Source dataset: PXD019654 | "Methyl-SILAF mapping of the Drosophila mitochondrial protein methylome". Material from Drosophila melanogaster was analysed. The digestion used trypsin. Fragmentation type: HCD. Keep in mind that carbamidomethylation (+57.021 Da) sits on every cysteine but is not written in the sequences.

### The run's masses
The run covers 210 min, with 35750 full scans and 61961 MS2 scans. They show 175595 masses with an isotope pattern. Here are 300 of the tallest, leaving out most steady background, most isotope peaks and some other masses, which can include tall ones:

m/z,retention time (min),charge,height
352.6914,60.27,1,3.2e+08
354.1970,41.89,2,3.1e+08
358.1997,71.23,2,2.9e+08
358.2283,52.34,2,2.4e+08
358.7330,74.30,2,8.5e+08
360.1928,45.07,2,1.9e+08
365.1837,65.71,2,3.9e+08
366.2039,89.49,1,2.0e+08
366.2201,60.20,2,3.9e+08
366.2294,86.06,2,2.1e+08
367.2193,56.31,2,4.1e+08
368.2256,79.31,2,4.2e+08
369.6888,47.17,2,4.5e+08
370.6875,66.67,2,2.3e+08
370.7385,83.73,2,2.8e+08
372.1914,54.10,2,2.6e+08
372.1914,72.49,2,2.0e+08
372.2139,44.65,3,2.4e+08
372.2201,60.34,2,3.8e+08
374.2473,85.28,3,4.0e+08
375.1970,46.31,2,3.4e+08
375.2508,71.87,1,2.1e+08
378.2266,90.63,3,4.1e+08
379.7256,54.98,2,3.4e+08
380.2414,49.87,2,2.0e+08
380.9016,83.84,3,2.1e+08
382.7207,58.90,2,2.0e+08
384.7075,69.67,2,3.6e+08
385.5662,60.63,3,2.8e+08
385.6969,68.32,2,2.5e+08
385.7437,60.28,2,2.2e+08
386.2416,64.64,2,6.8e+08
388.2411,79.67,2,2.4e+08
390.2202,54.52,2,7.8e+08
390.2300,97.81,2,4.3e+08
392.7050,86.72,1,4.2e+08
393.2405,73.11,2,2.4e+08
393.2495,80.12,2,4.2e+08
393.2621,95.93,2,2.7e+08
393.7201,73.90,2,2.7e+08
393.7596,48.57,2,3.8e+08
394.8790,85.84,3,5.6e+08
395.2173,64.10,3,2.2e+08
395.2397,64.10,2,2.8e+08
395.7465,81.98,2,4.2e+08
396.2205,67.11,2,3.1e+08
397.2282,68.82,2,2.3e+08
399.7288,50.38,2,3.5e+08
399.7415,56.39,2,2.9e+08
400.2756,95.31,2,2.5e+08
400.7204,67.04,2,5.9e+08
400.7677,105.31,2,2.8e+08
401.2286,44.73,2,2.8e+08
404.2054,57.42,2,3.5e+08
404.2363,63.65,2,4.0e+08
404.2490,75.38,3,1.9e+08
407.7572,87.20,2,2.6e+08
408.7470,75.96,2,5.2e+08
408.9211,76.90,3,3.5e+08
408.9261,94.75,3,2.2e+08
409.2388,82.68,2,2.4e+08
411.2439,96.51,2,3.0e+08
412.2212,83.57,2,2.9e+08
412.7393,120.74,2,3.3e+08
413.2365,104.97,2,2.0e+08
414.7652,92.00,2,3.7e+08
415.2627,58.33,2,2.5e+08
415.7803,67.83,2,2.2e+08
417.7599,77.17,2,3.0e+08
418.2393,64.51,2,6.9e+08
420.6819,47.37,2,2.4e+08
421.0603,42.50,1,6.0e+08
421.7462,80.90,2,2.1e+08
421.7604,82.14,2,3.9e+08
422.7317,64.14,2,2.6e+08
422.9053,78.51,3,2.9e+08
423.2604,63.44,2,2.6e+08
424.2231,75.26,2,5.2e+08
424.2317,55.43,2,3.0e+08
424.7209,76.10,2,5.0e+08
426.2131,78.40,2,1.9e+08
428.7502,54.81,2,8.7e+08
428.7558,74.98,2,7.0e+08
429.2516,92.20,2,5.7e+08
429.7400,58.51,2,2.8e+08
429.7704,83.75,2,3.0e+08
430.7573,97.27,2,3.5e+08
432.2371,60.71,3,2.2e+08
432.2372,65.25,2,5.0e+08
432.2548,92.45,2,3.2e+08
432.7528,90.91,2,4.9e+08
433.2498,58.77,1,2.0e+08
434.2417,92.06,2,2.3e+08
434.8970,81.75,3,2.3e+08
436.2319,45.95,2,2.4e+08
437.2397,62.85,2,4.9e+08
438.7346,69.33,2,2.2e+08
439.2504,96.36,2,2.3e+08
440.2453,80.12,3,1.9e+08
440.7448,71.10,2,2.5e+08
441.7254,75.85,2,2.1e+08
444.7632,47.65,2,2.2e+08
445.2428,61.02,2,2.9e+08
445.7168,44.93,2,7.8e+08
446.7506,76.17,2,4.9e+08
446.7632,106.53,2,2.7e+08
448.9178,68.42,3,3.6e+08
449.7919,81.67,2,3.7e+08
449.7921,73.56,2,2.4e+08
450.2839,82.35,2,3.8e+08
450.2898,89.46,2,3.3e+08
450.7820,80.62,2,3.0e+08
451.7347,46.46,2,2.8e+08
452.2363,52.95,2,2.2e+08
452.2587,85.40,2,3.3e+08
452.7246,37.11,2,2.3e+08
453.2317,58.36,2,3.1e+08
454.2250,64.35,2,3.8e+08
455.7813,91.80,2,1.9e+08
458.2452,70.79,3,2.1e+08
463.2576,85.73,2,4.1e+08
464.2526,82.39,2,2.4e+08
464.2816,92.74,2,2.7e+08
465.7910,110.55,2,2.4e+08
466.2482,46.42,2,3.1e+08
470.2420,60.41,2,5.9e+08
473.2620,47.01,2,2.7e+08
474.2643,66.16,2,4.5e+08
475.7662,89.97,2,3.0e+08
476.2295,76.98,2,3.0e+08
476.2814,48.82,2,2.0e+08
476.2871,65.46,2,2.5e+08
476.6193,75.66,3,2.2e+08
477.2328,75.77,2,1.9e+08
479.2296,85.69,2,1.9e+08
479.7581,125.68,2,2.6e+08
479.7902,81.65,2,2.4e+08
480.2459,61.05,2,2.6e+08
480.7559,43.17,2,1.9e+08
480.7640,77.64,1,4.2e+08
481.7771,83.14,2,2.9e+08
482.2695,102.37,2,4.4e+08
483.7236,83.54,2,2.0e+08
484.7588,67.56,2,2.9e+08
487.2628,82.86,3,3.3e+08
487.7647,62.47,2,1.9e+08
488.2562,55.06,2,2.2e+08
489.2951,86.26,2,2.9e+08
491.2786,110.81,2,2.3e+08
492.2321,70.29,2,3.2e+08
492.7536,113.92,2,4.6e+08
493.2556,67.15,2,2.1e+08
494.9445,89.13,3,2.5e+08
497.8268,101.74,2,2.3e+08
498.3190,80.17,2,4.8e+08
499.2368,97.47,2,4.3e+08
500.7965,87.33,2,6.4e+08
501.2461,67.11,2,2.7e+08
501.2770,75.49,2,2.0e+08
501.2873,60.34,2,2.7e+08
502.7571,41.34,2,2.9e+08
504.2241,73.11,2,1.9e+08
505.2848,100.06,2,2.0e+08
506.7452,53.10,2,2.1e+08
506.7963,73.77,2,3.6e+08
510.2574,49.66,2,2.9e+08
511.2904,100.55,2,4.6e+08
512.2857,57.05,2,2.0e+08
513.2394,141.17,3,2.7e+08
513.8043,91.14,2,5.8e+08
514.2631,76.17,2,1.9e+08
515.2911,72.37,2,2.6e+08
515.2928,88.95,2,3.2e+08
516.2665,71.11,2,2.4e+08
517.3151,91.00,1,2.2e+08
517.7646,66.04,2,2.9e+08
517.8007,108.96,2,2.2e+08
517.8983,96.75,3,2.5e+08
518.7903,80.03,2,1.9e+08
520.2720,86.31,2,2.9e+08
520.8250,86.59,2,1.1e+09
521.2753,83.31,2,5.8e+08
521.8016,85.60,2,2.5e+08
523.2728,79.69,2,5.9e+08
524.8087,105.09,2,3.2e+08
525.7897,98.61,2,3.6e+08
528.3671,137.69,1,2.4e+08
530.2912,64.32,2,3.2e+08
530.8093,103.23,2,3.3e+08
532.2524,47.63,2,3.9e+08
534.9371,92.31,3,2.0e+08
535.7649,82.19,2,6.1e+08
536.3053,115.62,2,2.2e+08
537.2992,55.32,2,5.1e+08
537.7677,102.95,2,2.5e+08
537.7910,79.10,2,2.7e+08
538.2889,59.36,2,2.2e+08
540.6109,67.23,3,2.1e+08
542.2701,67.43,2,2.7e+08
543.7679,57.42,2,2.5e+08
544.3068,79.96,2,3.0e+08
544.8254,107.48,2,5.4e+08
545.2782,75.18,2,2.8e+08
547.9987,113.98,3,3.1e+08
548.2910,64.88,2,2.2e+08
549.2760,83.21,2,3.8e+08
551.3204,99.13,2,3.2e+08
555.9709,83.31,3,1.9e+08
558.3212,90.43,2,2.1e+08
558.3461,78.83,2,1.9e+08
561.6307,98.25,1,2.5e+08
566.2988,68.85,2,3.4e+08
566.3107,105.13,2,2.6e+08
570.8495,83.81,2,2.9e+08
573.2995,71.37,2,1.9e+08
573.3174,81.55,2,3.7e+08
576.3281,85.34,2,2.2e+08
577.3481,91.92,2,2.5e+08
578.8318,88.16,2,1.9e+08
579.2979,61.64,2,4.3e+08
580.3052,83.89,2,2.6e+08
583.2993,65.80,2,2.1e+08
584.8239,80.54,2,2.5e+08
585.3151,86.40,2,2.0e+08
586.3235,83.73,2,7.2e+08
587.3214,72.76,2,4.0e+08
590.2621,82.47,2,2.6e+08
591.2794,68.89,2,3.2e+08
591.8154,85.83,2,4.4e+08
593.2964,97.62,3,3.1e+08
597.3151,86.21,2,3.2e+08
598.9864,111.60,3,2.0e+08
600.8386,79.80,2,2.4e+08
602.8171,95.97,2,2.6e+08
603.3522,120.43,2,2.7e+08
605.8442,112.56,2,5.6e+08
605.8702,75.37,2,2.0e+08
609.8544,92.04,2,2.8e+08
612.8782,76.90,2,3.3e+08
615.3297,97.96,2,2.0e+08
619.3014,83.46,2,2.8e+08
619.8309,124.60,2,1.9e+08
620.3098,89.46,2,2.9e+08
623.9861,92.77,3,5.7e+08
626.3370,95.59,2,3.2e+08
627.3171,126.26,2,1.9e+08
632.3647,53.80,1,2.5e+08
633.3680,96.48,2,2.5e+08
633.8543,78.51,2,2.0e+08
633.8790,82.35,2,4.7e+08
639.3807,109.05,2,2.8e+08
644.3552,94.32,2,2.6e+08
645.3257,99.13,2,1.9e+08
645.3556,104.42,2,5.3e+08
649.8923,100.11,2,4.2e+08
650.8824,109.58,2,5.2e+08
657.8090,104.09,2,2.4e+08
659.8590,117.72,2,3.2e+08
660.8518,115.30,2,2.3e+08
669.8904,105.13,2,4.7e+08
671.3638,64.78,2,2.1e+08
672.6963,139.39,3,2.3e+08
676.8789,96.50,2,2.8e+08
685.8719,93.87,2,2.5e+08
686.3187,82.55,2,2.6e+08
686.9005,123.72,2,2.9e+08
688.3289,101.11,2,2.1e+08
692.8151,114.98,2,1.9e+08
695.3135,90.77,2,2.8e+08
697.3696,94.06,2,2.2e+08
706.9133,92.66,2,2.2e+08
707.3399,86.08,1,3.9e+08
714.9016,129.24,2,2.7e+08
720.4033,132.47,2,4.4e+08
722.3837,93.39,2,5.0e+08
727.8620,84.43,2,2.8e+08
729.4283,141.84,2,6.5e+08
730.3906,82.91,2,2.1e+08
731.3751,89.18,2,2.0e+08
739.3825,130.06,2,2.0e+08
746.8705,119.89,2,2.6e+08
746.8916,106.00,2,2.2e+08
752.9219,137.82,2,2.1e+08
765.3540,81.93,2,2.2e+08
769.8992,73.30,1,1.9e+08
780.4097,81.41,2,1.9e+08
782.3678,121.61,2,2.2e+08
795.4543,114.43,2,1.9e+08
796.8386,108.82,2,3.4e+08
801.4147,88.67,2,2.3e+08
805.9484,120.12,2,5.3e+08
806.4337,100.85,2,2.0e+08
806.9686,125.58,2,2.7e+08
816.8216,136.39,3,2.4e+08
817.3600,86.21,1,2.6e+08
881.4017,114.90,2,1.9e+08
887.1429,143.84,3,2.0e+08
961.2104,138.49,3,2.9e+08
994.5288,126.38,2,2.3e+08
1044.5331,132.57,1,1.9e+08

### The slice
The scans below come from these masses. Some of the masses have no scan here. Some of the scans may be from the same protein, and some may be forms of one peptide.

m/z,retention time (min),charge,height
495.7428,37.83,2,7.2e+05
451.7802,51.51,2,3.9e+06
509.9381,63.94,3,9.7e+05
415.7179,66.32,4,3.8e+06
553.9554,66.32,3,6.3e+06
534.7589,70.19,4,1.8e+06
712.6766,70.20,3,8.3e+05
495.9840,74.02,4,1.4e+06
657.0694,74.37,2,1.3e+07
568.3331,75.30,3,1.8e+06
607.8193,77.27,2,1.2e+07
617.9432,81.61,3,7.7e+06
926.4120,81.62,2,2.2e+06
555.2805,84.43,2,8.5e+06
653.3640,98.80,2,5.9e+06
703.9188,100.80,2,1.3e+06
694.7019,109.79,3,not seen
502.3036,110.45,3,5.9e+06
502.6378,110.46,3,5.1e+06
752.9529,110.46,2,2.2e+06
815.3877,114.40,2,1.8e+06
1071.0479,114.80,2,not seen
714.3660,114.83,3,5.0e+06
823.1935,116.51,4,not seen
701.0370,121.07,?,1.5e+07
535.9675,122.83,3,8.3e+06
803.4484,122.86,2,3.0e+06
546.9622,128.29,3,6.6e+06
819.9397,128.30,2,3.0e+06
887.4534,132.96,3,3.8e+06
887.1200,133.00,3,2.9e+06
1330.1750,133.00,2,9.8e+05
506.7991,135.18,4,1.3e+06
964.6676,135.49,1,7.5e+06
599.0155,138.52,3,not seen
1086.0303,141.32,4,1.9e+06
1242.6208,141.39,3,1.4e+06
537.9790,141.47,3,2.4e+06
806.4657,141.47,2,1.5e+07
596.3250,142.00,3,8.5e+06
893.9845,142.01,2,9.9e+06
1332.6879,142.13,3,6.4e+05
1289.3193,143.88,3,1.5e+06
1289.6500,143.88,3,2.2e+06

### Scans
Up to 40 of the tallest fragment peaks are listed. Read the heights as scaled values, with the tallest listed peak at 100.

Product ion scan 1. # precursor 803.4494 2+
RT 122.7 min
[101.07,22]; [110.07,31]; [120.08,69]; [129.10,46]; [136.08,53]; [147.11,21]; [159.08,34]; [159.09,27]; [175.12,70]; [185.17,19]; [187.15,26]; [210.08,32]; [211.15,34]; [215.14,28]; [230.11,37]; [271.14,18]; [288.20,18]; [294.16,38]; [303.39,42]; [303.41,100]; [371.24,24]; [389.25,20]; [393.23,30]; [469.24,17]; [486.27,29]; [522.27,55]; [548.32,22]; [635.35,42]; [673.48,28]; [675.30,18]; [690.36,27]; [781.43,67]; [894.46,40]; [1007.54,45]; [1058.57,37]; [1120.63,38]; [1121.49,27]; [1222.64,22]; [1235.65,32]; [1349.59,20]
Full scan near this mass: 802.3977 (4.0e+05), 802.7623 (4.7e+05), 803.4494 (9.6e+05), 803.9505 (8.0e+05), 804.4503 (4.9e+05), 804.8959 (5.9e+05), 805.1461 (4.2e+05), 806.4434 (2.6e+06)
Interpreted peaks:
y1: 175.12
y4: 548.32
y7: 894.46
y8: 1007.54
y9: 1120.63
y10: 1235.65
b2: 215.14
b3: 371.24
b4: 486.27
b9: 1058.57
b4-NH3: 469.24
a2: 187.15
imm Y: 136.08
Candidate peptides: {"TLRDIITMNPLYR": "99%"}

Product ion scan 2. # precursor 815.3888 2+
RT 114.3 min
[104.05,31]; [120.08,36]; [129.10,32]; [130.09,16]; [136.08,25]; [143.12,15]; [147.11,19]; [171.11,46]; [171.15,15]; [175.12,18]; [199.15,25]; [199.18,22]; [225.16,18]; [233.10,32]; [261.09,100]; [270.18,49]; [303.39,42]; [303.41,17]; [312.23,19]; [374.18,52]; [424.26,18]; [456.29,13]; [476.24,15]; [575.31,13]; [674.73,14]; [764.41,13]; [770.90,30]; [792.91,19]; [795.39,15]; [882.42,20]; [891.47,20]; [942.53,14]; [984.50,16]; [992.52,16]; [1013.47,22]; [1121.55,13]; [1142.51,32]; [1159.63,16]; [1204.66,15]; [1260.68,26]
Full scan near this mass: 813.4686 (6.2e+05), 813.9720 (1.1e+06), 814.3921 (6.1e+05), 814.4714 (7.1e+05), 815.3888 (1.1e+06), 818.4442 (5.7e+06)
Interpreted peaks:
y1: 147.11
y4: 476.24
y5: 575.31
y7: 795.39
y8: 882.42
y9: 1013.47
y10: 1142.51
b2: 261.09
b3: 374.18
y1-H2O: 129.10
y1-NH3: 130.09
a2: 233.10
imm M: 104.05
imm Y: 136.08
Candidate peptides: {"MELIEMSGYVAEEK via the M+1 peak": "99%"}

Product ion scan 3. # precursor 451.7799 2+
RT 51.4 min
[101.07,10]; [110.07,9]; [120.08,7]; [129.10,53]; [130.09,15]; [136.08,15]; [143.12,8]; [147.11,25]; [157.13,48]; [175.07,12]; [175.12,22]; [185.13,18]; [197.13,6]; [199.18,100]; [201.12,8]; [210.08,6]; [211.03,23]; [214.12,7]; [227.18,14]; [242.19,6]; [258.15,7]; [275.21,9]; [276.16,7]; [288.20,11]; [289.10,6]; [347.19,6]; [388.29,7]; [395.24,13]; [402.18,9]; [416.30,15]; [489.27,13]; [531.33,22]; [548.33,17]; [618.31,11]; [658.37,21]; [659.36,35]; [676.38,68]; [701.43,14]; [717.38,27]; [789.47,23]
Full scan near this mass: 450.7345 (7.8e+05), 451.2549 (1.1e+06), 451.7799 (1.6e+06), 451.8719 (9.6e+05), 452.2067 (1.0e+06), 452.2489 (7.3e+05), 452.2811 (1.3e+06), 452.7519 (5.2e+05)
Interpreted peaks:
y1: 147.11
y2: 275.21
y3: 388.29
y4: 548.33
y5: 676.38
y6: 789.47
y6^2: 395.24
b2: 227.18
y1-H2O: 129.10
y1-NH3: 130.09
y5-NH3: 659.36
a2: 199.18
int LK: 242.19
int QC: 289.10
int IQC: 402.18
imm Q: 101.07
Candidate peptides: {"LIQCLKK": "99%"}

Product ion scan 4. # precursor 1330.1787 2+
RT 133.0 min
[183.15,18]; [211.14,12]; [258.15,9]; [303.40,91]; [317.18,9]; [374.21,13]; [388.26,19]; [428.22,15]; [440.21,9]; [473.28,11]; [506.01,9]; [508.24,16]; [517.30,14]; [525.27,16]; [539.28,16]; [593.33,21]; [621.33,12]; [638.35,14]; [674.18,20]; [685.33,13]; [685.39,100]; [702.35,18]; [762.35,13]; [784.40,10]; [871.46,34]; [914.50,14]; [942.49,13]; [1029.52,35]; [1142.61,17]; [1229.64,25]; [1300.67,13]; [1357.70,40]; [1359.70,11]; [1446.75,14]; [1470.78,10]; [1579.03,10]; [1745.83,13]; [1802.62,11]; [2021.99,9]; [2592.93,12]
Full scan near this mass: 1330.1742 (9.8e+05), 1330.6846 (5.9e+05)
Interpreted peaks:
y3: 388.26
y4: 517.30
y6: 685.39
y8: 871.46
y9: 942.49
y10: 1029.52
y11: 1142.61
y12: 1229.64
y13: 1300.67
y14: 1357.70
y15: 1470.78
y17: 1745.83
y19: 2021.99
b4: 428.22
b5: 525.27
b6: 638.35
b8: 914.50
y2-NH3: 258.15
y16-H2O^2: 784.40
b5-NH3: 508.24
b6-NH3: 621.33
int PI-CO: 183.15
int PI: 211.14
int PIY: 374.21
int DNPI: 440.21
int PAELQ: 539.28
int PIYLCD: 762.35
Candidate peptides: {"VVDNPIYLCDLGASLSAGEPAELQK": "99%"}

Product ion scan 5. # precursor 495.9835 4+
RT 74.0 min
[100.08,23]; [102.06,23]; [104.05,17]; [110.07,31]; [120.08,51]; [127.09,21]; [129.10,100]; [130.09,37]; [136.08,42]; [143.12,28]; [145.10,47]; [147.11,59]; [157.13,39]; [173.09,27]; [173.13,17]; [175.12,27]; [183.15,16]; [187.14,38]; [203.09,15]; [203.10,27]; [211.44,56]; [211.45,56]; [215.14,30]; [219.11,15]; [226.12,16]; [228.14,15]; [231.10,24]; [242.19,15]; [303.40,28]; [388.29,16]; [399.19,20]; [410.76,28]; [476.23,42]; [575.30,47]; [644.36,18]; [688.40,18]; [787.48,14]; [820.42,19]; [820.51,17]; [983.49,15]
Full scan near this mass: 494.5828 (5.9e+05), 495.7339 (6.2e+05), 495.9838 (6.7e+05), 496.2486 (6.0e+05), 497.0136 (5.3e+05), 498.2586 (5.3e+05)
Interpreted peaks:
y1: 147.11
y3: 388.29
y7: 820.42
y8: 983.49
b2: 173.09
y1-H2O: 129.10
y1-NH3: 130.09
a2: 145.10
imm E: 102.06
imm M: 104.05
imm H: 110.07
imm Y: 136.08
Candidate peptides: {"ATETLNDDHYGMEDIKK via the M+1 peak": "90%"}

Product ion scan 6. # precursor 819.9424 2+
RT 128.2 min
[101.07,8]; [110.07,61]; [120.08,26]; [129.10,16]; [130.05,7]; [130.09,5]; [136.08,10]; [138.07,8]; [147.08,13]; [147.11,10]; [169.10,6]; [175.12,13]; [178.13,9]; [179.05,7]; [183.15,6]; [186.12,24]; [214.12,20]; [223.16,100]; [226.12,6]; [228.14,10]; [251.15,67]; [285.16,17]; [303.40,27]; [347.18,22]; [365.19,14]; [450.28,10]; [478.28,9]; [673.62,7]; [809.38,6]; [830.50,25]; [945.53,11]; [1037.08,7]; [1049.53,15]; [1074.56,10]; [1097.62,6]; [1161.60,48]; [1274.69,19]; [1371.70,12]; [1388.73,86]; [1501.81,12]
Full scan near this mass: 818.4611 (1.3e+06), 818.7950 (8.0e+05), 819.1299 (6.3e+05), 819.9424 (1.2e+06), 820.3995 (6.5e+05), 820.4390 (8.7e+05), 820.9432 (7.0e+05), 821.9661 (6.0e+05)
Interpreted peaks:
y1: 175.12
y7: 830.50
y8: 945.53
y9: 1074.56
y10: 1161.60
y11: 1274.69
y12: 1388.73
y13: 1501.81
b2: 251.15
b3: 365.19
b4: 478.28
b7: 809.38
y12-NH3: 1371.70
b3-H2O: 347.18
a2: 223.16
a4: 450.28
int IN: 228.14
imm H: 110.07
Candidate peptides: {"HINISEDALNMLIR": "99%"}

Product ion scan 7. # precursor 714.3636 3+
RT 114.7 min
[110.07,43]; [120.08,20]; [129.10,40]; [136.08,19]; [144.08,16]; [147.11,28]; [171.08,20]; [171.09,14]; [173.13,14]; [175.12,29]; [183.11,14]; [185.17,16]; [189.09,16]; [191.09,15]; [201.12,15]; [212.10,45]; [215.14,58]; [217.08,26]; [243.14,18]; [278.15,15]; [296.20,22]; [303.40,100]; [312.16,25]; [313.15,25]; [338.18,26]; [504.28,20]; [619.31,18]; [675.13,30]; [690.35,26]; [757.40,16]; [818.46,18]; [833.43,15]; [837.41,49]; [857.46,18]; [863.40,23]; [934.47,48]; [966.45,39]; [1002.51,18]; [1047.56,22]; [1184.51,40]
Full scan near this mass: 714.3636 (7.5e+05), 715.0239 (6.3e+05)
Interpreted peaks:
y1: 147.11
y2: 278.15
y8: 833.43
y9: 934.47
y10: 1047.56
b2: 217.08
y1-H2O: 129.10
a2: 189.09
imm H: 110.07
Candidate peptides: {"TDPNTVAGSLHITGNLGDVMK via the M+1 peak": "75%", "TDPN(+0.98)TVAGSLHITGNLGDVMK": "15%"}
The 1 Da shift has two readings: isotope or deamidation.

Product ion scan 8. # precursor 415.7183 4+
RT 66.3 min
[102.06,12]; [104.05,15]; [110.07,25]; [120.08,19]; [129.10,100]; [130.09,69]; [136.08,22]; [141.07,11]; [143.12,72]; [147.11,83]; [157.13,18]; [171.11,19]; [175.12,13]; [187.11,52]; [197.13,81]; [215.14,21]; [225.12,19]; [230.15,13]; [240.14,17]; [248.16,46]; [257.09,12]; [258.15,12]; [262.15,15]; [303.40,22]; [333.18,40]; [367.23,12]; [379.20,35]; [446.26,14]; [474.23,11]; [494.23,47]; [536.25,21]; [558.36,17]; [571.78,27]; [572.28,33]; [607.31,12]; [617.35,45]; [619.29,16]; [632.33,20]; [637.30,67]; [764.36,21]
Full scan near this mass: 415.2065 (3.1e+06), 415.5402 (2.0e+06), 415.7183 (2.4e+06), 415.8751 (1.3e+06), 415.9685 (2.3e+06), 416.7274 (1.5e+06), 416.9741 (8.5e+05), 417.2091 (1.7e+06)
Interpreted peaks:
y1: 147.11
y3: 333.18
y4: 446.26
y6: 632.33
b10^2: 572.28
y1-H2O: 129.10
y1-NH3: 130.09
y2-H2O: 258.15
b2-H2O: 225.12
a1: 102.06
a2: 215.14
Candidate peptides: {"ELGIEKDDKDAIGEK": "90%"}

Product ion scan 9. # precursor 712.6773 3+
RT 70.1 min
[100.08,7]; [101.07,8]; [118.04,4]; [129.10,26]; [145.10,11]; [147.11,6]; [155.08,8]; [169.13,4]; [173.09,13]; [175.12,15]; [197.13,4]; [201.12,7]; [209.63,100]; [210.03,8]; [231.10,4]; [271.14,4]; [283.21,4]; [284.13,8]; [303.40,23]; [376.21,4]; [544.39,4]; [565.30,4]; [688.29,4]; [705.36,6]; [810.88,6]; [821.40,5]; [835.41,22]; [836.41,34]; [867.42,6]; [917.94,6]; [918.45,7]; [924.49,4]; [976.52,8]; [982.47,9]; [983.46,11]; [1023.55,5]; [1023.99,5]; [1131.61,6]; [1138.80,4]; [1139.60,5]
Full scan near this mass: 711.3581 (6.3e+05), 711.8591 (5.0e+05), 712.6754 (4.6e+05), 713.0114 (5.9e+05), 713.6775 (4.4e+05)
Interpreted peaks:
y1: 175.12
y4: 544.39
y8: 976.52
y9: 1139.60
y13^2: 810.88
y14^2: 867.42
y15^2: 917.94
y16^2: 982.47
b2: 173.09
y17-H2O^2: 1023.99
b2-H2O: 155.08
b3-H2O: 284.13
a2: 145.10
y15^2 iso1: 918.45
Candidate peptides: {"ATETLNDDHYGMEDIKKR": "90%"}

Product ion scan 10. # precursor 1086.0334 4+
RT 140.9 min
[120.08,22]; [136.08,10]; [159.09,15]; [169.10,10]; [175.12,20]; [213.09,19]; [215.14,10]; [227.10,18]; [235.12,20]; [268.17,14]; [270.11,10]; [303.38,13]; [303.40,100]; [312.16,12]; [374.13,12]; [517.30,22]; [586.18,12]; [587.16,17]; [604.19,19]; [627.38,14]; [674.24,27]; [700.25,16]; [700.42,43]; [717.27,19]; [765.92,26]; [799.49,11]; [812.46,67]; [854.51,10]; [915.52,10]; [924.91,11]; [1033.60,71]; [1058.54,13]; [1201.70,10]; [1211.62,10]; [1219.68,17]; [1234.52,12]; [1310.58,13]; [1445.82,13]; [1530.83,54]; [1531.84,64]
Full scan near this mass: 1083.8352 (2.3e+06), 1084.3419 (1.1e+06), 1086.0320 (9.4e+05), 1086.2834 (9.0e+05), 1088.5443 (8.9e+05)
Interpreted peaks:
y1: 175.12
y6: 700.42
y7: 799.49
y9: 1033.60
y9^2: 517.30
y10: 1219.68
y13: 1530.83
y13^2: 765.92
b6: 604.19
b7: 717.27
b6-H2O: 586.18
b6-NH3: 587.16
b7-NH3: 700.25
int AVP: 268.17
int GPD: 270.11
int VPD: 312.16
int DSNG: 374.13
imm W: 159.09
y13 iso1: 1531.84
Candidate peptides: {"DDSNGDIIMGPDLMSDQDTHLPATVAVPDVWPHVPLLAMR via the M+2 peak": "60%", "something else": "40%"}

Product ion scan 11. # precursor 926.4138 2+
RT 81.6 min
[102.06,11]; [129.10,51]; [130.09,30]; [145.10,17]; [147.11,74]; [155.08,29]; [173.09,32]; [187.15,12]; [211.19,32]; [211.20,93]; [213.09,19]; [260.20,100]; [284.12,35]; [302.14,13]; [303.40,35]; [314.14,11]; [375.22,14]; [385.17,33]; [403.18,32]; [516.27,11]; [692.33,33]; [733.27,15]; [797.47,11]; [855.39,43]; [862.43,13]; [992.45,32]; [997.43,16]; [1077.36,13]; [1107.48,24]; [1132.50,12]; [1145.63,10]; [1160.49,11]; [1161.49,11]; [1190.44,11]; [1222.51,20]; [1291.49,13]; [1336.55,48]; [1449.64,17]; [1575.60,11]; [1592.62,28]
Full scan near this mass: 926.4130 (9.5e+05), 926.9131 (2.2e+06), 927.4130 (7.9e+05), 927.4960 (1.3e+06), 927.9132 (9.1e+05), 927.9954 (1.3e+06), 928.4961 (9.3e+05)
Relative to scan 9, the neutral mass is about 284.20 Da lighter. The peaks in common include scan 9's b2. Shifted by that mass: scan 9's y4 to 260.20 (y2 here), y8 to 692.33 (y6 here), y9 to 855.39 (y7 here).
Interpreted peaks:
y1: 147.11
y2: 260.20
y3: 375.22
y6: 692.33
y7: 855.39
y8: 992.45
y9: 1107.48
y10: 1222.51
y11: 1336.55
y12: 1449.64
b2: 173.09
b3: 302.14
b4: 403.18
b5: 516.27
b9: 997.43
b10: 1160.49
b14: 1592.62
y1-H2O: 129.10
y1-NH3: 130.09
b2-H2O: 155.08
b3-H2O: 284.12
b4-H2O: 385.17
b14-NH3: 1575.60
a2: 145.10
a10: 1132.50
imm E: 102.06
b10 iso1: 1161.49
Candidate peptides: {"ATETLNDDHYGMEDIK": "99%"}

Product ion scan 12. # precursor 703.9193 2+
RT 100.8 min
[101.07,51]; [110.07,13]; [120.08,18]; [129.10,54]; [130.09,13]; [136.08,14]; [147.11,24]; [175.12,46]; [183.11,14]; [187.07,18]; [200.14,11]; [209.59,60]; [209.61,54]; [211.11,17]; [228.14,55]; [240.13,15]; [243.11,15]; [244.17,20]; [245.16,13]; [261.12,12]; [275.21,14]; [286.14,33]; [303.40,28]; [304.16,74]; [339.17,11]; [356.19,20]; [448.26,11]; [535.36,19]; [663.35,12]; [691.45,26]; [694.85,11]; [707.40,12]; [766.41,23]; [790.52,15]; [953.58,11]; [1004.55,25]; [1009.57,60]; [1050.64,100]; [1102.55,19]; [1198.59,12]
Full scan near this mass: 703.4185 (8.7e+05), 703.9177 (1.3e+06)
Interpreted peaks:
y1: 147.11
y2: 275.21
y4: 535.36
y6: 691.45
y7: 790.52
y8: 953.58
y9: 1050.64
b2: 228.14
b3: 356.19
y1-H2O: 129.10
y1-NH3: 130.09
b2-NH3: 211.11
b3-NH3: 339.17
a2: 200.14
int PYVGVF: 663.35
imm Q: 101.07
imm F: 120.08
imm Y: 136.08
Candidate peptides: {"LNQPYVGVFLKK via the M+1 peak": "99%"}

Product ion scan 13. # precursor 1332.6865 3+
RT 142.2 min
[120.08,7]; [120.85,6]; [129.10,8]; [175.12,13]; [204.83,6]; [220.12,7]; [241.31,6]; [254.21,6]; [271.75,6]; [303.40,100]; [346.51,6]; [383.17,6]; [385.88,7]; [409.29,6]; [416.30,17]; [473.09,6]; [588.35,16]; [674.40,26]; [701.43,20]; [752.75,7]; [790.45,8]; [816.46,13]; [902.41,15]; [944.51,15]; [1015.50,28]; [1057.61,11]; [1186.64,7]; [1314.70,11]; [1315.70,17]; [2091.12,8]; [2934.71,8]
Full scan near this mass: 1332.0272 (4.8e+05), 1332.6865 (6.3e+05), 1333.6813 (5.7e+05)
Interpreted peaks:
y1: 175.12
y3: 416.30
y5: 588.35
y6: 701.43
y7: 816.46
y8: 944.51
y9: 1057.61
y10: 1186.64
y11: 1314.70
b8: 902.41
b9: 1015.50
imm F: 120.08
y11 iso1: 1315.70
Candidate peptides: {"KTDGEEELITNLNDVYNLGTFAQIQELQDLGDKLR via the M+3 peak": "80%", "something else": "20%"}

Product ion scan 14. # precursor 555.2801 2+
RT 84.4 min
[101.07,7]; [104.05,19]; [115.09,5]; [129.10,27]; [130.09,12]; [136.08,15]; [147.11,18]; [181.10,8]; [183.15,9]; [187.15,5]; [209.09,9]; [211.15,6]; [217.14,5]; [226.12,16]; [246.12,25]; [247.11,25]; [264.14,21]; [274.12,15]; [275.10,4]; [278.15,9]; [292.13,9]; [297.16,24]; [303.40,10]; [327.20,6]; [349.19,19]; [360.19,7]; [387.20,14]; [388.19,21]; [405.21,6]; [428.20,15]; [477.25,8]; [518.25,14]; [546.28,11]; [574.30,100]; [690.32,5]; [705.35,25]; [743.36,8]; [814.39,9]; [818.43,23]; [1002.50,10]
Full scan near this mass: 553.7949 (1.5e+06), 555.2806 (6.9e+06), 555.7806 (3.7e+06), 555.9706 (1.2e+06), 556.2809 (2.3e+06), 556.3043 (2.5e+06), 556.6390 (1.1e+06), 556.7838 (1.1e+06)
Interpreted peaks:
y1: 147.11
y2: 278.15
y3: 349.19
y4: 477.25
y5: 574.30
y6: 705.35
y7: 818.43
b2: 292.13
b3: 405.21
y1-H2O: 129.10
y1-NH3: 130.09
b2-H2O: 274.12
b2-NH3: 275.10
b3-H2O: 387.20
b3-NH3: 388.19
b4-H2O: 518.25
b6-H2O: 743.36
b7-H2O: 814.39
a1: 101.07
a2: 264.14
parent-H2O^2: 546.28
int PQ: 226.12
int PQA: 297.16
int MPQA: 428.20
imm M: 104.05
imm Y: 136.08
Candidate peptides: {"QYLMPQAMK": "99%"}

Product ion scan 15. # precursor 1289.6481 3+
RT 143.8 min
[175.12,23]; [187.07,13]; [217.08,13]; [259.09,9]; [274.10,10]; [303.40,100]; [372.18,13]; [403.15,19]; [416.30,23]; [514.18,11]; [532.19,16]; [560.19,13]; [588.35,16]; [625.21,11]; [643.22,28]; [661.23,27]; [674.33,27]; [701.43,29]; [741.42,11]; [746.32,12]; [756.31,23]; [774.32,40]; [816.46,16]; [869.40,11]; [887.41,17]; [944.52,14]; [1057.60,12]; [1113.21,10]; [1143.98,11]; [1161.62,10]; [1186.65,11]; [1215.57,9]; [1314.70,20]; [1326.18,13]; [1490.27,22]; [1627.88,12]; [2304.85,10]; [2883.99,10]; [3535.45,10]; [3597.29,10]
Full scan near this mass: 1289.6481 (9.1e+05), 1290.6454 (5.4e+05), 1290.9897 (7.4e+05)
Interpreted peaks:
y1: 175.12
y3: 416.30
y5: 588.35
y6: 701.43
y7: 816.46
y8: 944.52
y9: 1057.60
y10: 1186.65
y11: 1314.70
y20^2: 1161.62
y23^2: 1326.18
y26^2: 1490.27
b2: 217.08
b3: 274.10
b4: 403.15
b5: 532.19
b6: 661.23
b7: 774.32
b8: 887.41
b11: 1215.57
b5-H2O: 514.18
b6-H2O: 643.22
b7-H2O: 756.31
b8-H2O: 869.40
a7: 746.32
int GE: 187.07
int EE: 259.09
int EEL: 372.18
Candidate peptides: {"TDGEEELITNLN(+0.98)DVYNLGTFAQIQELQDLGDKLR via the M+1 peak": "55%", "TDGEEELITNLNDVYNLGTFAQ(+0.98)IQELQDLGDKLR via the M+1 peak": "25%", "TDGEEELITNLNDVYN(+0.98)LGTFAQIQELQDLGDKLR via the M+1 peak": "10%", "something else": "10%"}

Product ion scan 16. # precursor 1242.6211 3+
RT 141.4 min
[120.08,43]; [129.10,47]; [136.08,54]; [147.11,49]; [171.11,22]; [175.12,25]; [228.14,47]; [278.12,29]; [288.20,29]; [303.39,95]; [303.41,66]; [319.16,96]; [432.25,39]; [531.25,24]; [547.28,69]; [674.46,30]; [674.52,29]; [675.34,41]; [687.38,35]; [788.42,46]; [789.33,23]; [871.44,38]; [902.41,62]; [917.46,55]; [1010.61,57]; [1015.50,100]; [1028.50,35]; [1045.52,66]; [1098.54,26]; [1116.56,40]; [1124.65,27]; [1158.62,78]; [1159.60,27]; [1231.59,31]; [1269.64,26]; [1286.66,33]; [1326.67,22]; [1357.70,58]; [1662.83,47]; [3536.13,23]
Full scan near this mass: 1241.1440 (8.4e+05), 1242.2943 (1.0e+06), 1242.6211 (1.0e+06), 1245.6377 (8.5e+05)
Interpreted peaks:
y1: 147.11
y3: 319.16
y4: 432.25
y5: 547.28
y6: 675.34
y7: 788.42
y8: 917.46
y9: 1045.52
y10: 1158.62
y11: 1286.66
y12: 1357.70
y15: 1662.83
b5: 531.25
b7: 789.33
b8: 902.41
b9: 1015.50
b10: 1116.56
y1-H2O: 129.10
y9-NH3: 1028.50
y11-NH3: 1269.64
b10-H2O: 1098.54
int LG: 171.11
int NL: 228.14
int YN: 278.12
imm F: 120.08
imm Y: 136.08
Candidate peptides: {"KTDGEEELITNLNDVYNLGTFAQIQELQDLGDK via the M+2 peak": "75%", "KTDGEEELITN(+0.98)LNDVYNLGTFAQIQELQDLGDK via the M+1 peak": "15%", "KTDGEEELITNLN(+0.98)DVYNLGTFAQIQELQDLGDK via the M+1 peak": "5%"}
The 1 Da shift has two readings: isotope or deamidation.

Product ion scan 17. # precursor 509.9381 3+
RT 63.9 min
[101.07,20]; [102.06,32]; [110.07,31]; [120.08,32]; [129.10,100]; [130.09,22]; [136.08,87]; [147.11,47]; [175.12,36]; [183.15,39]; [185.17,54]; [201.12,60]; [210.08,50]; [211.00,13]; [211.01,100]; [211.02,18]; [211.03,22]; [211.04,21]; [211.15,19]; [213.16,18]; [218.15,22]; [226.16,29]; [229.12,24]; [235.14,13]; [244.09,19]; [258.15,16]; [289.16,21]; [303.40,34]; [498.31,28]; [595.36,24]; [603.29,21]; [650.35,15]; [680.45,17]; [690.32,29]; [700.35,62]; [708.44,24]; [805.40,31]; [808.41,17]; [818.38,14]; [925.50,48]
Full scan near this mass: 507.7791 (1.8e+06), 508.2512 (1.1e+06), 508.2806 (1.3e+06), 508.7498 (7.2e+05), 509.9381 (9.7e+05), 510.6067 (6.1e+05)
Interpreted peaks:
y1: 147.11
y12^2: 650.35
b2: 229.12
b7: 700.35
b9: 925.50
y1-H2O: 129.10
y1-NH3: 130.09
y2-H2O: 258.15
a2: 201.12
imm E: 102.06
Candidate peptides: {"VESSSLPKPPTEEK": "90%"}

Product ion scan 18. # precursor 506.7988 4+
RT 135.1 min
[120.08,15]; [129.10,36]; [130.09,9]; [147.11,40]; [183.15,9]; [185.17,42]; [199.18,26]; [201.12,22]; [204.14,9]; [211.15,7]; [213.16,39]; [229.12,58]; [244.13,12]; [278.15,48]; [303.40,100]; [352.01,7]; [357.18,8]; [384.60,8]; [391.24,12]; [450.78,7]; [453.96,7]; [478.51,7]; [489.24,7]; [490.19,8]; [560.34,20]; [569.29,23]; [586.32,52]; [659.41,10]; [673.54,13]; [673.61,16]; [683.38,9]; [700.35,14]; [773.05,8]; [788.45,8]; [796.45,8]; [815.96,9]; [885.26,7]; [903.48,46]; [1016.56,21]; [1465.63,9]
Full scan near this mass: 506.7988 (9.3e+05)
Interpreted peaks:
y1: 147.11
y2: 204.14
y5: 560.34
y6: 659.41
y7: 788.45
y8: 903.48
y9: 1016.56
b5: 586.32
b6: 683.38
b7: 796.45
y1-H2O: 129.10
y1-NH3: 130.09
b5-NH3: 569.29
int IEN: 357.18
Candidate peptides: {"TKIENPLVLIDEVDKIGK": "99%"}

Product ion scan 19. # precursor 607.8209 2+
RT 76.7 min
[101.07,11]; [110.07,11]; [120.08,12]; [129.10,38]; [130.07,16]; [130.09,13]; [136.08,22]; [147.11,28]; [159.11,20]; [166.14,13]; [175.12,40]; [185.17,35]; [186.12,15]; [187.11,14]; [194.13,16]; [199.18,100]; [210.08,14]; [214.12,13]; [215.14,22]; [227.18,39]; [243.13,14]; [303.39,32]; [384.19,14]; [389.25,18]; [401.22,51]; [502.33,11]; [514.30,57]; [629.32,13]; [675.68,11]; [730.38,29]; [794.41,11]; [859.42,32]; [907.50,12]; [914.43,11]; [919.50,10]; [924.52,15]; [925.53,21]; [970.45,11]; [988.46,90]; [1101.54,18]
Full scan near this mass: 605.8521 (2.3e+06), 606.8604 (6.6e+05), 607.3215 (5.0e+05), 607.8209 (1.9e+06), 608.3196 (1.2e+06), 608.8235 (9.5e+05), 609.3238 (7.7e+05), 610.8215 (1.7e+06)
Interpreted peaks:
y1: 175.12
y3: 401.22
y4: 514.30
y5: 629.32
y6: 730.38
y7: 859.42
y8: 988.46
y9: 1101.54
b2: 227.18
y3-NH3: 384.19
y8-H2O: 970.45
a2: 199.18
int LE-CO: 215.14
int LE: 243.13
Candidate peptides: {"ILEETDIPER": "99%"}

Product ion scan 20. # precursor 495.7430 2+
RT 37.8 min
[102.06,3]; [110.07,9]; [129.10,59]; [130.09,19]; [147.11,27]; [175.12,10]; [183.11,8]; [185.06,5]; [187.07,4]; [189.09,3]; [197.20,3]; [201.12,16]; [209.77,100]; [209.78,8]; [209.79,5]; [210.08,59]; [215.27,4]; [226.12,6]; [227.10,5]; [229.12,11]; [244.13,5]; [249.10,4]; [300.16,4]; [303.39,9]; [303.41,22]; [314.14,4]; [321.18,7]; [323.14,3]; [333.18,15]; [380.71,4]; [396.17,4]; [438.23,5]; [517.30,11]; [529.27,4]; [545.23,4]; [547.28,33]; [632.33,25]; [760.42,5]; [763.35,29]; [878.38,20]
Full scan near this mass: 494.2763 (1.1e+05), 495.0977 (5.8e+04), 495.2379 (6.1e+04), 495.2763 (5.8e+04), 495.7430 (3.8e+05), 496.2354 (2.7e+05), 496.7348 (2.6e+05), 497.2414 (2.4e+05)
Compared with scan 8, this peptide measures about 669.37 Da lighter. The peaks in common include scan 8's y1, y3 and y6.
Interpreted peaks:
y1: 147.11
y3: 333.18
y5: 517.30
y6: 632.33
y7: 760.42
y7^2: 380.71
y8^2: 438.23
b5: 545.23
y1-H2O: 129.10
y1-NH3: 130.09
imm E: 102.06
Candidate peptides: {"DDKDAIGEK": "99%"}

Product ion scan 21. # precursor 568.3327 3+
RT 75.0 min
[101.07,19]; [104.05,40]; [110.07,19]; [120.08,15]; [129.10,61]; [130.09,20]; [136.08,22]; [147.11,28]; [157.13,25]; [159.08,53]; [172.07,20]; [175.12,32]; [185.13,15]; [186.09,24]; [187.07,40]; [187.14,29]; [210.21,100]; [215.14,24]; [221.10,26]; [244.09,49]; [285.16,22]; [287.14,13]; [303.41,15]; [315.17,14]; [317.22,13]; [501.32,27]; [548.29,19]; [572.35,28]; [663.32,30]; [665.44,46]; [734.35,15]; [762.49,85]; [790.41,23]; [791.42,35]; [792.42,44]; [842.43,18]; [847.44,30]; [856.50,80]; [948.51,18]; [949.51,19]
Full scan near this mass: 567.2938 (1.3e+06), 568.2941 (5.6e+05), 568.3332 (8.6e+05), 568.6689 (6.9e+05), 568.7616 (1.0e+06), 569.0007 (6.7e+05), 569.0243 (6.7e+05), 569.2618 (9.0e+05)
Interpreted peaks:
y1: 147.11
y6: 665.44
y7: 762.49
b2: 215.14
b8: 842.43
y1-H2O: 129.10
y1-NH3: 130.09
a2: 187.14
imm Q: 101.07
Candidate peptides: {"ITGQVVEDVPPPKPVK": "90%"}

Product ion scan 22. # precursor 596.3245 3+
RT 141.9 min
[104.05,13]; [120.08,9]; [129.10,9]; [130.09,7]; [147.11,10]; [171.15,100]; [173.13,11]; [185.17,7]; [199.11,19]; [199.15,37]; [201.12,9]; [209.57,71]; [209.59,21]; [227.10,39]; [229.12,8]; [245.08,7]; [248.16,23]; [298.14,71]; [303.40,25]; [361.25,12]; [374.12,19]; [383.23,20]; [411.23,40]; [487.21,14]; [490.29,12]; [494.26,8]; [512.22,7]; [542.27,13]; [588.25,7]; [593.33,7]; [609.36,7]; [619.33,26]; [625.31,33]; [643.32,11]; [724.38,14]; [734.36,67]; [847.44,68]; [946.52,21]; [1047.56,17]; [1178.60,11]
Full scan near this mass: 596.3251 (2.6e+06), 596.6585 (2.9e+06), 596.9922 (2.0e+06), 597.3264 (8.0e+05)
Interpreted peaks:
y1: 147.11
y2: 248.16
y3: 361.25
y4: 490.29
y5: 619.33
y6: 734.36
y7: 847.44
y8: 946.52
y9: 1047.56
y10: 1178.60
b2: 199.15
b6: 609.36
y1-H2O: 129.10
y1-NH3: 130.09
a2: 171.15
int TV-CO: 173.13
int PE-CO: 199.11
int TV: 201.12
int PE: 227.10
int ID: 229.12
int DE: 245.08
int PEA: 298.14
int DEE: 374.12
int PEAI: 411.23
int IDEE: 487.21
int PEAIM: 542.27
int PEAIMT: 643.32
imm M: 104.05
Candidate peptides: {"VVPEAIMTVIDEELTK": "99%"}

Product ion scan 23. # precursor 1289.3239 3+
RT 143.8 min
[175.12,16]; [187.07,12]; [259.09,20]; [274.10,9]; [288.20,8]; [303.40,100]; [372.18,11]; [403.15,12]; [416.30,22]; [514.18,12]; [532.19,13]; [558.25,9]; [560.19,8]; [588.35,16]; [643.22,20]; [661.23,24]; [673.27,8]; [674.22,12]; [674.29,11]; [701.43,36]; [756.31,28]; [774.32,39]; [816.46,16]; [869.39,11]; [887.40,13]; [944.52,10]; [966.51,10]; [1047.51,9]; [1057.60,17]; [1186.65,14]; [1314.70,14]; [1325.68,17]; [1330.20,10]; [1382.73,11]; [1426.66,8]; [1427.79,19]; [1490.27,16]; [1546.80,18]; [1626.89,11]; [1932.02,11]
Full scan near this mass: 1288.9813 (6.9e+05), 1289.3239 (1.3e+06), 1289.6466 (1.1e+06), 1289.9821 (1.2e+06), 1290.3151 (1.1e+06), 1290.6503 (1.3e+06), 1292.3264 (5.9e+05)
Interpreted peaks:
y1: 175.12
y2: 288.20
y3: 416.30
y5: 588.35
y6: 701.43
y7: 816.46
y8: 944.52
y9: 1057.60
y10: 1186.65
y11: 1314.70
y12: 1427.79
y14: 1626.89
y17: 1932.02
y17^2: 966.51
y23^2: 1325.68
y26^2: 1490.27
y27^2: 1546.80
b3: 274.10
b4: 403.15
b5: 532.19
b6: 661.23
b7: 774.32
b8: 887.40
b5-H2O: 514.18
b6-H2O: 643.22
b7-H2O: 756.31
b8-H2O: 869.39
int GE: 187.07
int EE: 259.09
int EEL: 372.18
Candidate peptides: {"TDGEEELITN(+0.98)LNDVYNLGTFAQIQELQDLGDKLR": "45%", "TDGEEELITNLNDVYNLGTFAQIQELQDLGDKLR via the M+1 peak": "15%", "TDGEEELITNLNDVYN(+0.98)LGTFAQIQELQDLGDKLR": "15%", "TDGEEELITNLN(+0.98)DVYNLGTFAQIQELQDLGDKLR": "15%"}
The 1 Da shift has two readings: isotope or deamidation.

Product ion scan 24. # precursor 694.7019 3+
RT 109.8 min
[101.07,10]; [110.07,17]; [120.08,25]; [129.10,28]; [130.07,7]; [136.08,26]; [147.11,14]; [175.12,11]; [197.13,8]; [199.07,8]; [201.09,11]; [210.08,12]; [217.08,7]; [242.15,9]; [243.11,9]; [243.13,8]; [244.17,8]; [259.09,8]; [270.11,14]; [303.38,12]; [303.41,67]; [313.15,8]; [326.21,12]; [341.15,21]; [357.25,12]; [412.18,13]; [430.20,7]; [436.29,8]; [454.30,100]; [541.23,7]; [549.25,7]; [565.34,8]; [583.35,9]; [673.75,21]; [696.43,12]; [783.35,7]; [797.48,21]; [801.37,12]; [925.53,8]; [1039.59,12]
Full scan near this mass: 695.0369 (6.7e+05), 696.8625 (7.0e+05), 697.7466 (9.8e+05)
Interpreted peaks:
y1: 147.11
y3: 357.25
y4: 454.30
y5: 583.35
y6: 696.43
y7: 797.48
y8: 925.53
y9: 1039.59
b2: 217.08
b5: 430.20
b8: 801.37
y1-H2O: 129.10
y4-H2O: 436.29
y5-H2O: 565.34
b2-H2O: 199.07
b3-H2O: 270.11
b4-H2O: 341.15
b5-H2O: 412.18
b6-H2O: 541.23
b8-H2O: 783.35
int AE: 201.09
int IQ: 242.15
int QN: 243.11
int EL: 243.13
int EE: 259.09
imm Q: 101.07
Candidate peptides: {"ESAAAEELIQNQTLEPPLK via the M+1 peak": "99%"}

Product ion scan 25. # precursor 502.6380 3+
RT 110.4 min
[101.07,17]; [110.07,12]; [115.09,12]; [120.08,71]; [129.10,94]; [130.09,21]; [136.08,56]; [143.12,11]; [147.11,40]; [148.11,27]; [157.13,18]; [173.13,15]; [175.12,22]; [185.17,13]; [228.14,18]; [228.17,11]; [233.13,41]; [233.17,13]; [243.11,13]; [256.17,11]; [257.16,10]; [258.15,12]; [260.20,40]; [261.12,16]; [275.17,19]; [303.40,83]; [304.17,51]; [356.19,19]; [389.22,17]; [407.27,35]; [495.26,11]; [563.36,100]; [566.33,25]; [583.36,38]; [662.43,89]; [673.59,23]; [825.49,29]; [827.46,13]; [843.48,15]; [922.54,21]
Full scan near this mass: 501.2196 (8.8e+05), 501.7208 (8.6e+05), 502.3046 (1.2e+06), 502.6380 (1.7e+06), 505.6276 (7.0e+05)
Interpreted peaks:
y1: 147.11
y2: 260.20
y3: 407.27
y5: 563.36
y6: 662.43
y7: 825.49
y8: 922.54
b2: 228.17
b5: 583.36
b7: 843.48
y1-H2O: 129.10
y1-NH3: 130.09
b5-NH3: 566.33
int LN: 228.14
int PY-CO: 233.13
int NQ: 243.11
int VGV: 256.17
int PY: 261.12
int GVF: 304.17
int LNQ: 356.19
imm Q: 101.07
imm F: 120.08
imm Y: 136.08
Candidate peptides: {"VKLNQPYVGVFLK via the M+1 peak": "99%"}

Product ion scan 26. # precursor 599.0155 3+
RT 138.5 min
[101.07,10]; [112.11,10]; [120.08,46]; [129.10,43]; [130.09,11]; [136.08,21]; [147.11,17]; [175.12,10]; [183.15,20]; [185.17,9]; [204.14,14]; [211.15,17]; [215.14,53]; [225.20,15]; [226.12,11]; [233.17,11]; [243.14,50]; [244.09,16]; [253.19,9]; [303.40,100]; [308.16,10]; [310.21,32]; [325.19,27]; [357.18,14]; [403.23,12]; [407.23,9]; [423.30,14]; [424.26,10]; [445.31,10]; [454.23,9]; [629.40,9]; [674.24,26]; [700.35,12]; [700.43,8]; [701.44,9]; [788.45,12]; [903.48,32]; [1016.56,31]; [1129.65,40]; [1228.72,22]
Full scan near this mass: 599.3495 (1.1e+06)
Relative to scan 18, the neutral mass is about 229.14 Da lighter. Recurring here: that scan's y1, y2, y7, y8 and y9. Shifted by that mass: scan 18's b5 to 357.18 (b3 here), b6 to 454.23 (b4 here).
Interpreted peaks:
y1: 147.11
y2: 204.14
y4: 445.31
y7: 788.45
y8: 903.48
y9: 1016.56
y10: 1129.65
y11: 1228.72
b2: 243.14
b3: 357.18
b4: 454.23
y1-H2O: 129.10
y1-NH3: 130.09
a2: 215.14
int PLV: 310.21
int NPL: 325.19
int PLVL: 423.30
int NPLV: 424.26
Candidate peptides: {"IENPLVLIDEVDKIGK": "99%"}

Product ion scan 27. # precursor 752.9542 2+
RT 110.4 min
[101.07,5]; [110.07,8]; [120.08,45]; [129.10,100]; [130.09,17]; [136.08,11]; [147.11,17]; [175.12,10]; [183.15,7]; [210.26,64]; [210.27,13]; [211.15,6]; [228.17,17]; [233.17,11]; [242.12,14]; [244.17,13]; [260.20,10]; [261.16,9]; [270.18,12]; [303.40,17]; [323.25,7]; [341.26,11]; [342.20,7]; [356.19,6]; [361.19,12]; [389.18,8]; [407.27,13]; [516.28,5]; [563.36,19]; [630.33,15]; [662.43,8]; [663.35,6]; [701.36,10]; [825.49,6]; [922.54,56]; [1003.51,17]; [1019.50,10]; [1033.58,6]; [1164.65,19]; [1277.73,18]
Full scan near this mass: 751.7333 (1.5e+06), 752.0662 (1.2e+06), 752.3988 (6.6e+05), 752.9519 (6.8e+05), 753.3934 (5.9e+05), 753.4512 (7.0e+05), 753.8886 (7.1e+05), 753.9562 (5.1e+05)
Interpreted peaks:
y1: 147.11
y2: 260.20
y3: 407.27
y5: 563.36
y6: 662.43
y7: 825.49
y8: 922.54
y10: 1164.65
y11: 1277.73
b2: 228.17
b3: 341.26
y1-H2O: 129.10
y1-NH3: 130.09
y9-NH3: 1033.58
b2-NH3: 211.15
b3-H2O: 323.25
int FL-CO: 233.17
int FL: 261.16
int LNQ: 356.19
int QPY: 389.18
int PYVGV: 516.28
int PYVGVF: 663.35
imm Q: 101.07
imm F: 120.08
imm Y: 136.08
Candidate peptides: {"VKLNQPYVGVFLK": "99%"}

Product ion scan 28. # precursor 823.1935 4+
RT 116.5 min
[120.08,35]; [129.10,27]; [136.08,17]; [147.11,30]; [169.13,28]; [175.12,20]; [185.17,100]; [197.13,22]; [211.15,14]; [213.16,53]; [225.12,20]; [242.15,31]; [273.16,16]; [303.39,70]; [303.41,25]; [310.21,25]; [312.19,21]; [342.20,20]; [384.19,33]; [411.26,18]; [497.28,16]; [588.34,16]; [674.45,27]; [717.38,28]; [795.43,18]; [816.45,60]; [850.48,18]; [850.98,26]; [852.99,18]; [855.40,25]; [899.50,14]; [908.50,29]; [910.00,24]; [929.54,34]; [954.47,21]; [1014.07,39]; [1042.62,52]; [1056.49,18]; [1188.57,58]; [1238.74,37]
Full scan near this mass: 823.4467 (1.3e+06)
Interpreted peaks:
y1: 147.11
y5: 588.34
y6: 717.38
y7: 816.45
y8: 929.54
y9: 1042.62
y11: 1238.74
b2: 213.16
b3: 342.20
y1-H2O: 129.10
a2: 185.17
int PVL: 310.21
int QSAP: 384.19
Candidate peptides: {"IVEPETGAKENVNQSAPSAQPVLIVEVENVK via the M+1 peak": "80%", "something else": "20%"}

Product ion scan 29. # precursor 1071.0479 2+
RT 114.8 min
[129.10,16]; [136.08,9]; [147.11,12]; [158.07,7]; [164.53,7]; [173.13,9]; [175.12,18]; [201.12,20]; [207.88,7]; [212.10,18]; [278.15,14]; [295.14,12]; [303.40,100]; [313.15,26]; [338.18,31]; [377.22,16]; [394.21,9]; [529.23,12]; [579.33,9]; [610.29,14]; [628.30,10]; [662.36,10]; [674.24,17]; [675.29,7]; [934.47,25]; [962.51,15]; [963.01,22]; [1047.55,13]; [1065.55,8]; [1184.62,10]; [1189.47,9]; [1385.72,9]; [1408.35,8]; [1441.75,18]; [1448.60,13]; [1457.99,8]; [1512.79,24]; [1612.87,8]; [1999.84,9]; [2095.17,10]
Interpreted peaks:
y1: 147.11
y2: 278.15
y3: 377.22
y6: 662.36
y9: 934.47
y10: 1047.55
y11: 1184.62
y14: 1441.75
y15: 1512.79
y19^2: 962.51
b5: 529.23
b6: 628.30
y1-H2O: 129.10
b6-H2O: 610.29
int PNT-H2O: 295.14
int PNT: 313.15
int SLH: 338.18
y19^2 iso1: 963.01
Candidate peptides: {"TDPNTVAGSLHITGNLGDVMK via the M+1 peak": "99%"}

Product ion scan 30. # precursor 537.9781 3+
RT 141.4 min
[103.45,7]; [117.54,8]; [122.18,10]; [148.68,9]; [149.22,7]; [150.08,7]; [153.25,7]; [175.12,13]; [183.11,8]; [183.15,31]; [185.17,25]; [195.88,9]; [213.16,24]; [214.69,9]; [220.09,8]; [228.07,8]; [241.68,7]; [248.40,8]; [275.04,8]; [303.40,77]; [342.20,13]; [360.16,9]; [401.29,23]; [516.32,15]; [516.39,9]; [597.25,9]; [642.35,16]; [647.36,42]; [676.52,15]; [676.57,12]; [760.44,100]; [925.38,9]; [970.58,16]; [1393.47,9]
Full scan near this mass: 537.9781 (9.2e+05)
Interpreted peaks:
y1: 175.12
y3: 401.29
y4: 516.32
y5: 647.36
y6: 760.44
y8: 970.58
b2: 213.16
b3: 342.20
b6: 642.35
a2: 185.17
int IMD: 360.16
Candidate peptides: {"IVEVSNPIIMDLLR": "99%"}

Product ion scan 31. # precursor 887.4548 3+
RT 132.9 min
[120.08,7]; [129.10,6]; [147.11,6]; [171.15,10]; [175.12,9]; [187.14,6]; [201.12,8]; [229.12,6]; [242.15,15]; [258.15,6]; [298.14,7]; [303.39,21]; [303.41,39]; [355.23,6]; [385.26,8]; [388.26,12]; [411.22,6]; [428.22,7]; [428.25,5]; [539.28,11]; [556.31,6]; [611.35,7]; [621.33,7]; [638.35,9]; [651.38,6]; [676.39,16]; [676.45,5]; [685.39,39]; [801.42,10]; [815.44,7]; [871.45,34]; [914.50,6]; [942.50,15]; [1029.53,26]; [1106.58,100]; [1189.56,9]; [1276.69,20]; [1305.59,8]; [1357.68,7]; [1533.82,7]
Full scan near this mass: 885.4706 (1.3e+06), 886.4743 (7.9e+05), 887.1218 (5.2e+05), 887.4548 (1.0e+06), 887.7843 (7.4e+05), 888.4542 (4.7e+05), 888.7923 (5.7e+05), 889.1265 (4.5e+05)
Interpreted peaks:
y1: 147.11
y3: 388.26
y6: 685.39
y8: 871.45
y9: 942.50
y10: 1029.53
b4: 428.22
b6: 638.35
b7: 801.42
b8: 914.50
b10: 1189.56
y1-H2O: 129.10
y2-NH3: 258.15
b6-NH3: 621.33
a2: 171.15
int LGA: 242.15
int EPA: 298.14
int PAEL: 411.22
int PAELQ: 539.28
Candidate peptides: {"VVDNPIYLCDLGASLSAGEPAELQK via the M+1 peak": "99%"}

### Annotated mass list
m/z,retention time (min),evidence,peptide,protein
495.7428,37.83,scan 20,DDKDAIGEK,Lon
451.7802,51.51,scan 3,LIQCLKK,Lon
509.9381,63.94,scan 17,VESSSLPKPPTEEK,Lon
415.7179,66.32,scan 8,ELGIEKDDKDAIGEK,Lon
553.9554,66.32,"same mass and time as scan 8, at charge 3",ELGIEKDDKDAIGEK,Lon
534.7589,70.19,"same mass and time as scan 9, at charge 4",ATETLNDDHYGMEDIKKR,Lon
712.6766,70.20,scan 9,ATETLNDDHYGMEDIKKR,Lon
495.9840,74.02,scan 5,ATETLNDDHYGMEDIKK via the M+1 peak,Lon
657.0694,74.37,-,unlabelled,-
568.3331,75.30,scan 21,ITGQVVEDVPPPKPVK,Lon
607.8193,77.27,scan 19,ILEETDIPER,Lon
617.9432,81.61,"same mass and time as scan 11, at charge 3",ATETLNDDHYGMEDIK,Lon
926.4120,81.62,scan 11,ATETLNDDHYGMEDIK,Lon
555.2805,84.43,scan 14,QYLMPQAMK,Lon
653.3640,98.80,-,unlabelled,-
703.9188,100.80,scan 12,LNQPYVGVFLKK via the M+1 peak,Lon
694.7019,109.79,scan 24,ESAAAEELIQNQTLEPPLK via the M+1 peak,Lon
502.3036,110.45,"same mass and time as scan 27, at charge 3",VKLNQPYVGVFLK,Lon
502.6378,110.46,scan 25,VKLNQPYVGVFLK via the M+1 peak,Lon
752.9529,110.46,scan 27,VKLNQPYVGVFLK,Lon
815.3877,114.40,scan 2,MELIEMSGYVAEEK via the M+1 peak,Lon
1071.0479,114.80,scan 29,TDPNTVAGSLHITGNLGDVMK via the M+1 peak,Lon
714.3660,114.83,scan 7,TDPNTVAGSLHITGNLGDVMK via the M+1 peak (uncertain),Lon
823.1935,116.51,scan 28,IVEPETGAKENVNQSAPSAQPVLIVEVENVK via the M+1 peak (uncertain),"Lon, if the peptide is right"
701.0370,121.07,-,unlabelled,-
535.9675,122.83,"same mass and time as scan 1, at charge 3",TLRDIITMNPLYR,Lon
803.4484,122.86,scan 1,TLRDIITMNPLYR,Lon
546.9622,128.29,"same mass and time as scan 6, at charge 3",HINISEDALNMLIR,Lon
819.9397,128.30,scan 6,HINISEDALNMLIR,Lon
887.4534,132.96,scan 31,VVDNPIYLCDLGASLSAGEPAELQK via the M+1 peak,Lon
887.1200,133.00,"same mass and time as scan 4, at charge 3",VVDNPIYLCDLGASLSAGEPAELQK,Lon
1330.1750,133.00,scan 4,VVDNPIYLCDLGASLSAGEPAELQK,Lon
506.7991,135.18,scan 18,TKIENPLVLIDEVDKIGK,Lon
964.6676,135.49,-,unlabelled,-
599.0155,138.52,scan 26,IENPLVLIDEVDKIGK,Lon
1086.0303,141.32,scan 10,DDSNGDIIMGPDLMSDQDTHLPATVAVPDVWPHVPLLAMR via the M+2 peak (uncertain),"Lon, if the peptide is right"
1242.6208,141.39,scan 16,KTDGEEELITNLNDVYNLGTFAQIQELQDLGDK via the M+2 peak (uncertain),Lon
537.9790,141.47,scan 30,IVEVSNPIIMDLLR,Lon
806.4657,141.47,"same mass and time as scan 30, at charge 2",IVEVSNPIIMDLLR,Lon
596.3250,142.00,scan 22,VVPEAIMTVIDEELTK,Lon
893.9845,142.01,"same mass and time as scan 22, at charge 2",VVPEAIMTVIDEELTK,Lon
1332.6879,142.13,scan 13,KTDGEEELITNLNDVYNLGTFAQIQELQDLGDKLR via the M+3 peak (uncertain),"Lon, if the peptide is right"
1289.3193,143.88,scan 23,TDGEEELITN(+0.98)LNDVYNLGTFAQIQELQDLGDKLR (uncertain),Lon
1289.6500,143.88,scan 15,TDGEEELITNLN(+0.98)DVYNLGTFAQIQELQDLGDKLR via the M+1 peak (uncertain),Lon

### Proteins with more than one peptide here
- Scans 1, 2, 3, 4, 5, 6, 7, 8, 9, 11, 12, 14, 15, 16, 17, 18, 19, 20, 21, 22, 23, 24, 25, 26, 27, 29, 30 and 31: 24 peptides of Lon protease homolog, mitochondrial (Lon, Q7KUT2). These scans cover residues 111-124, 127-174, 185-200, 254-272, 276-289, 340-352, 365-399, 447-461, 470-485, 524-541, 614-638, 694-707, 713-721, 729-742 and 834-854 of its 1024 residues. Scans 10, 13 and 28 may belong here too.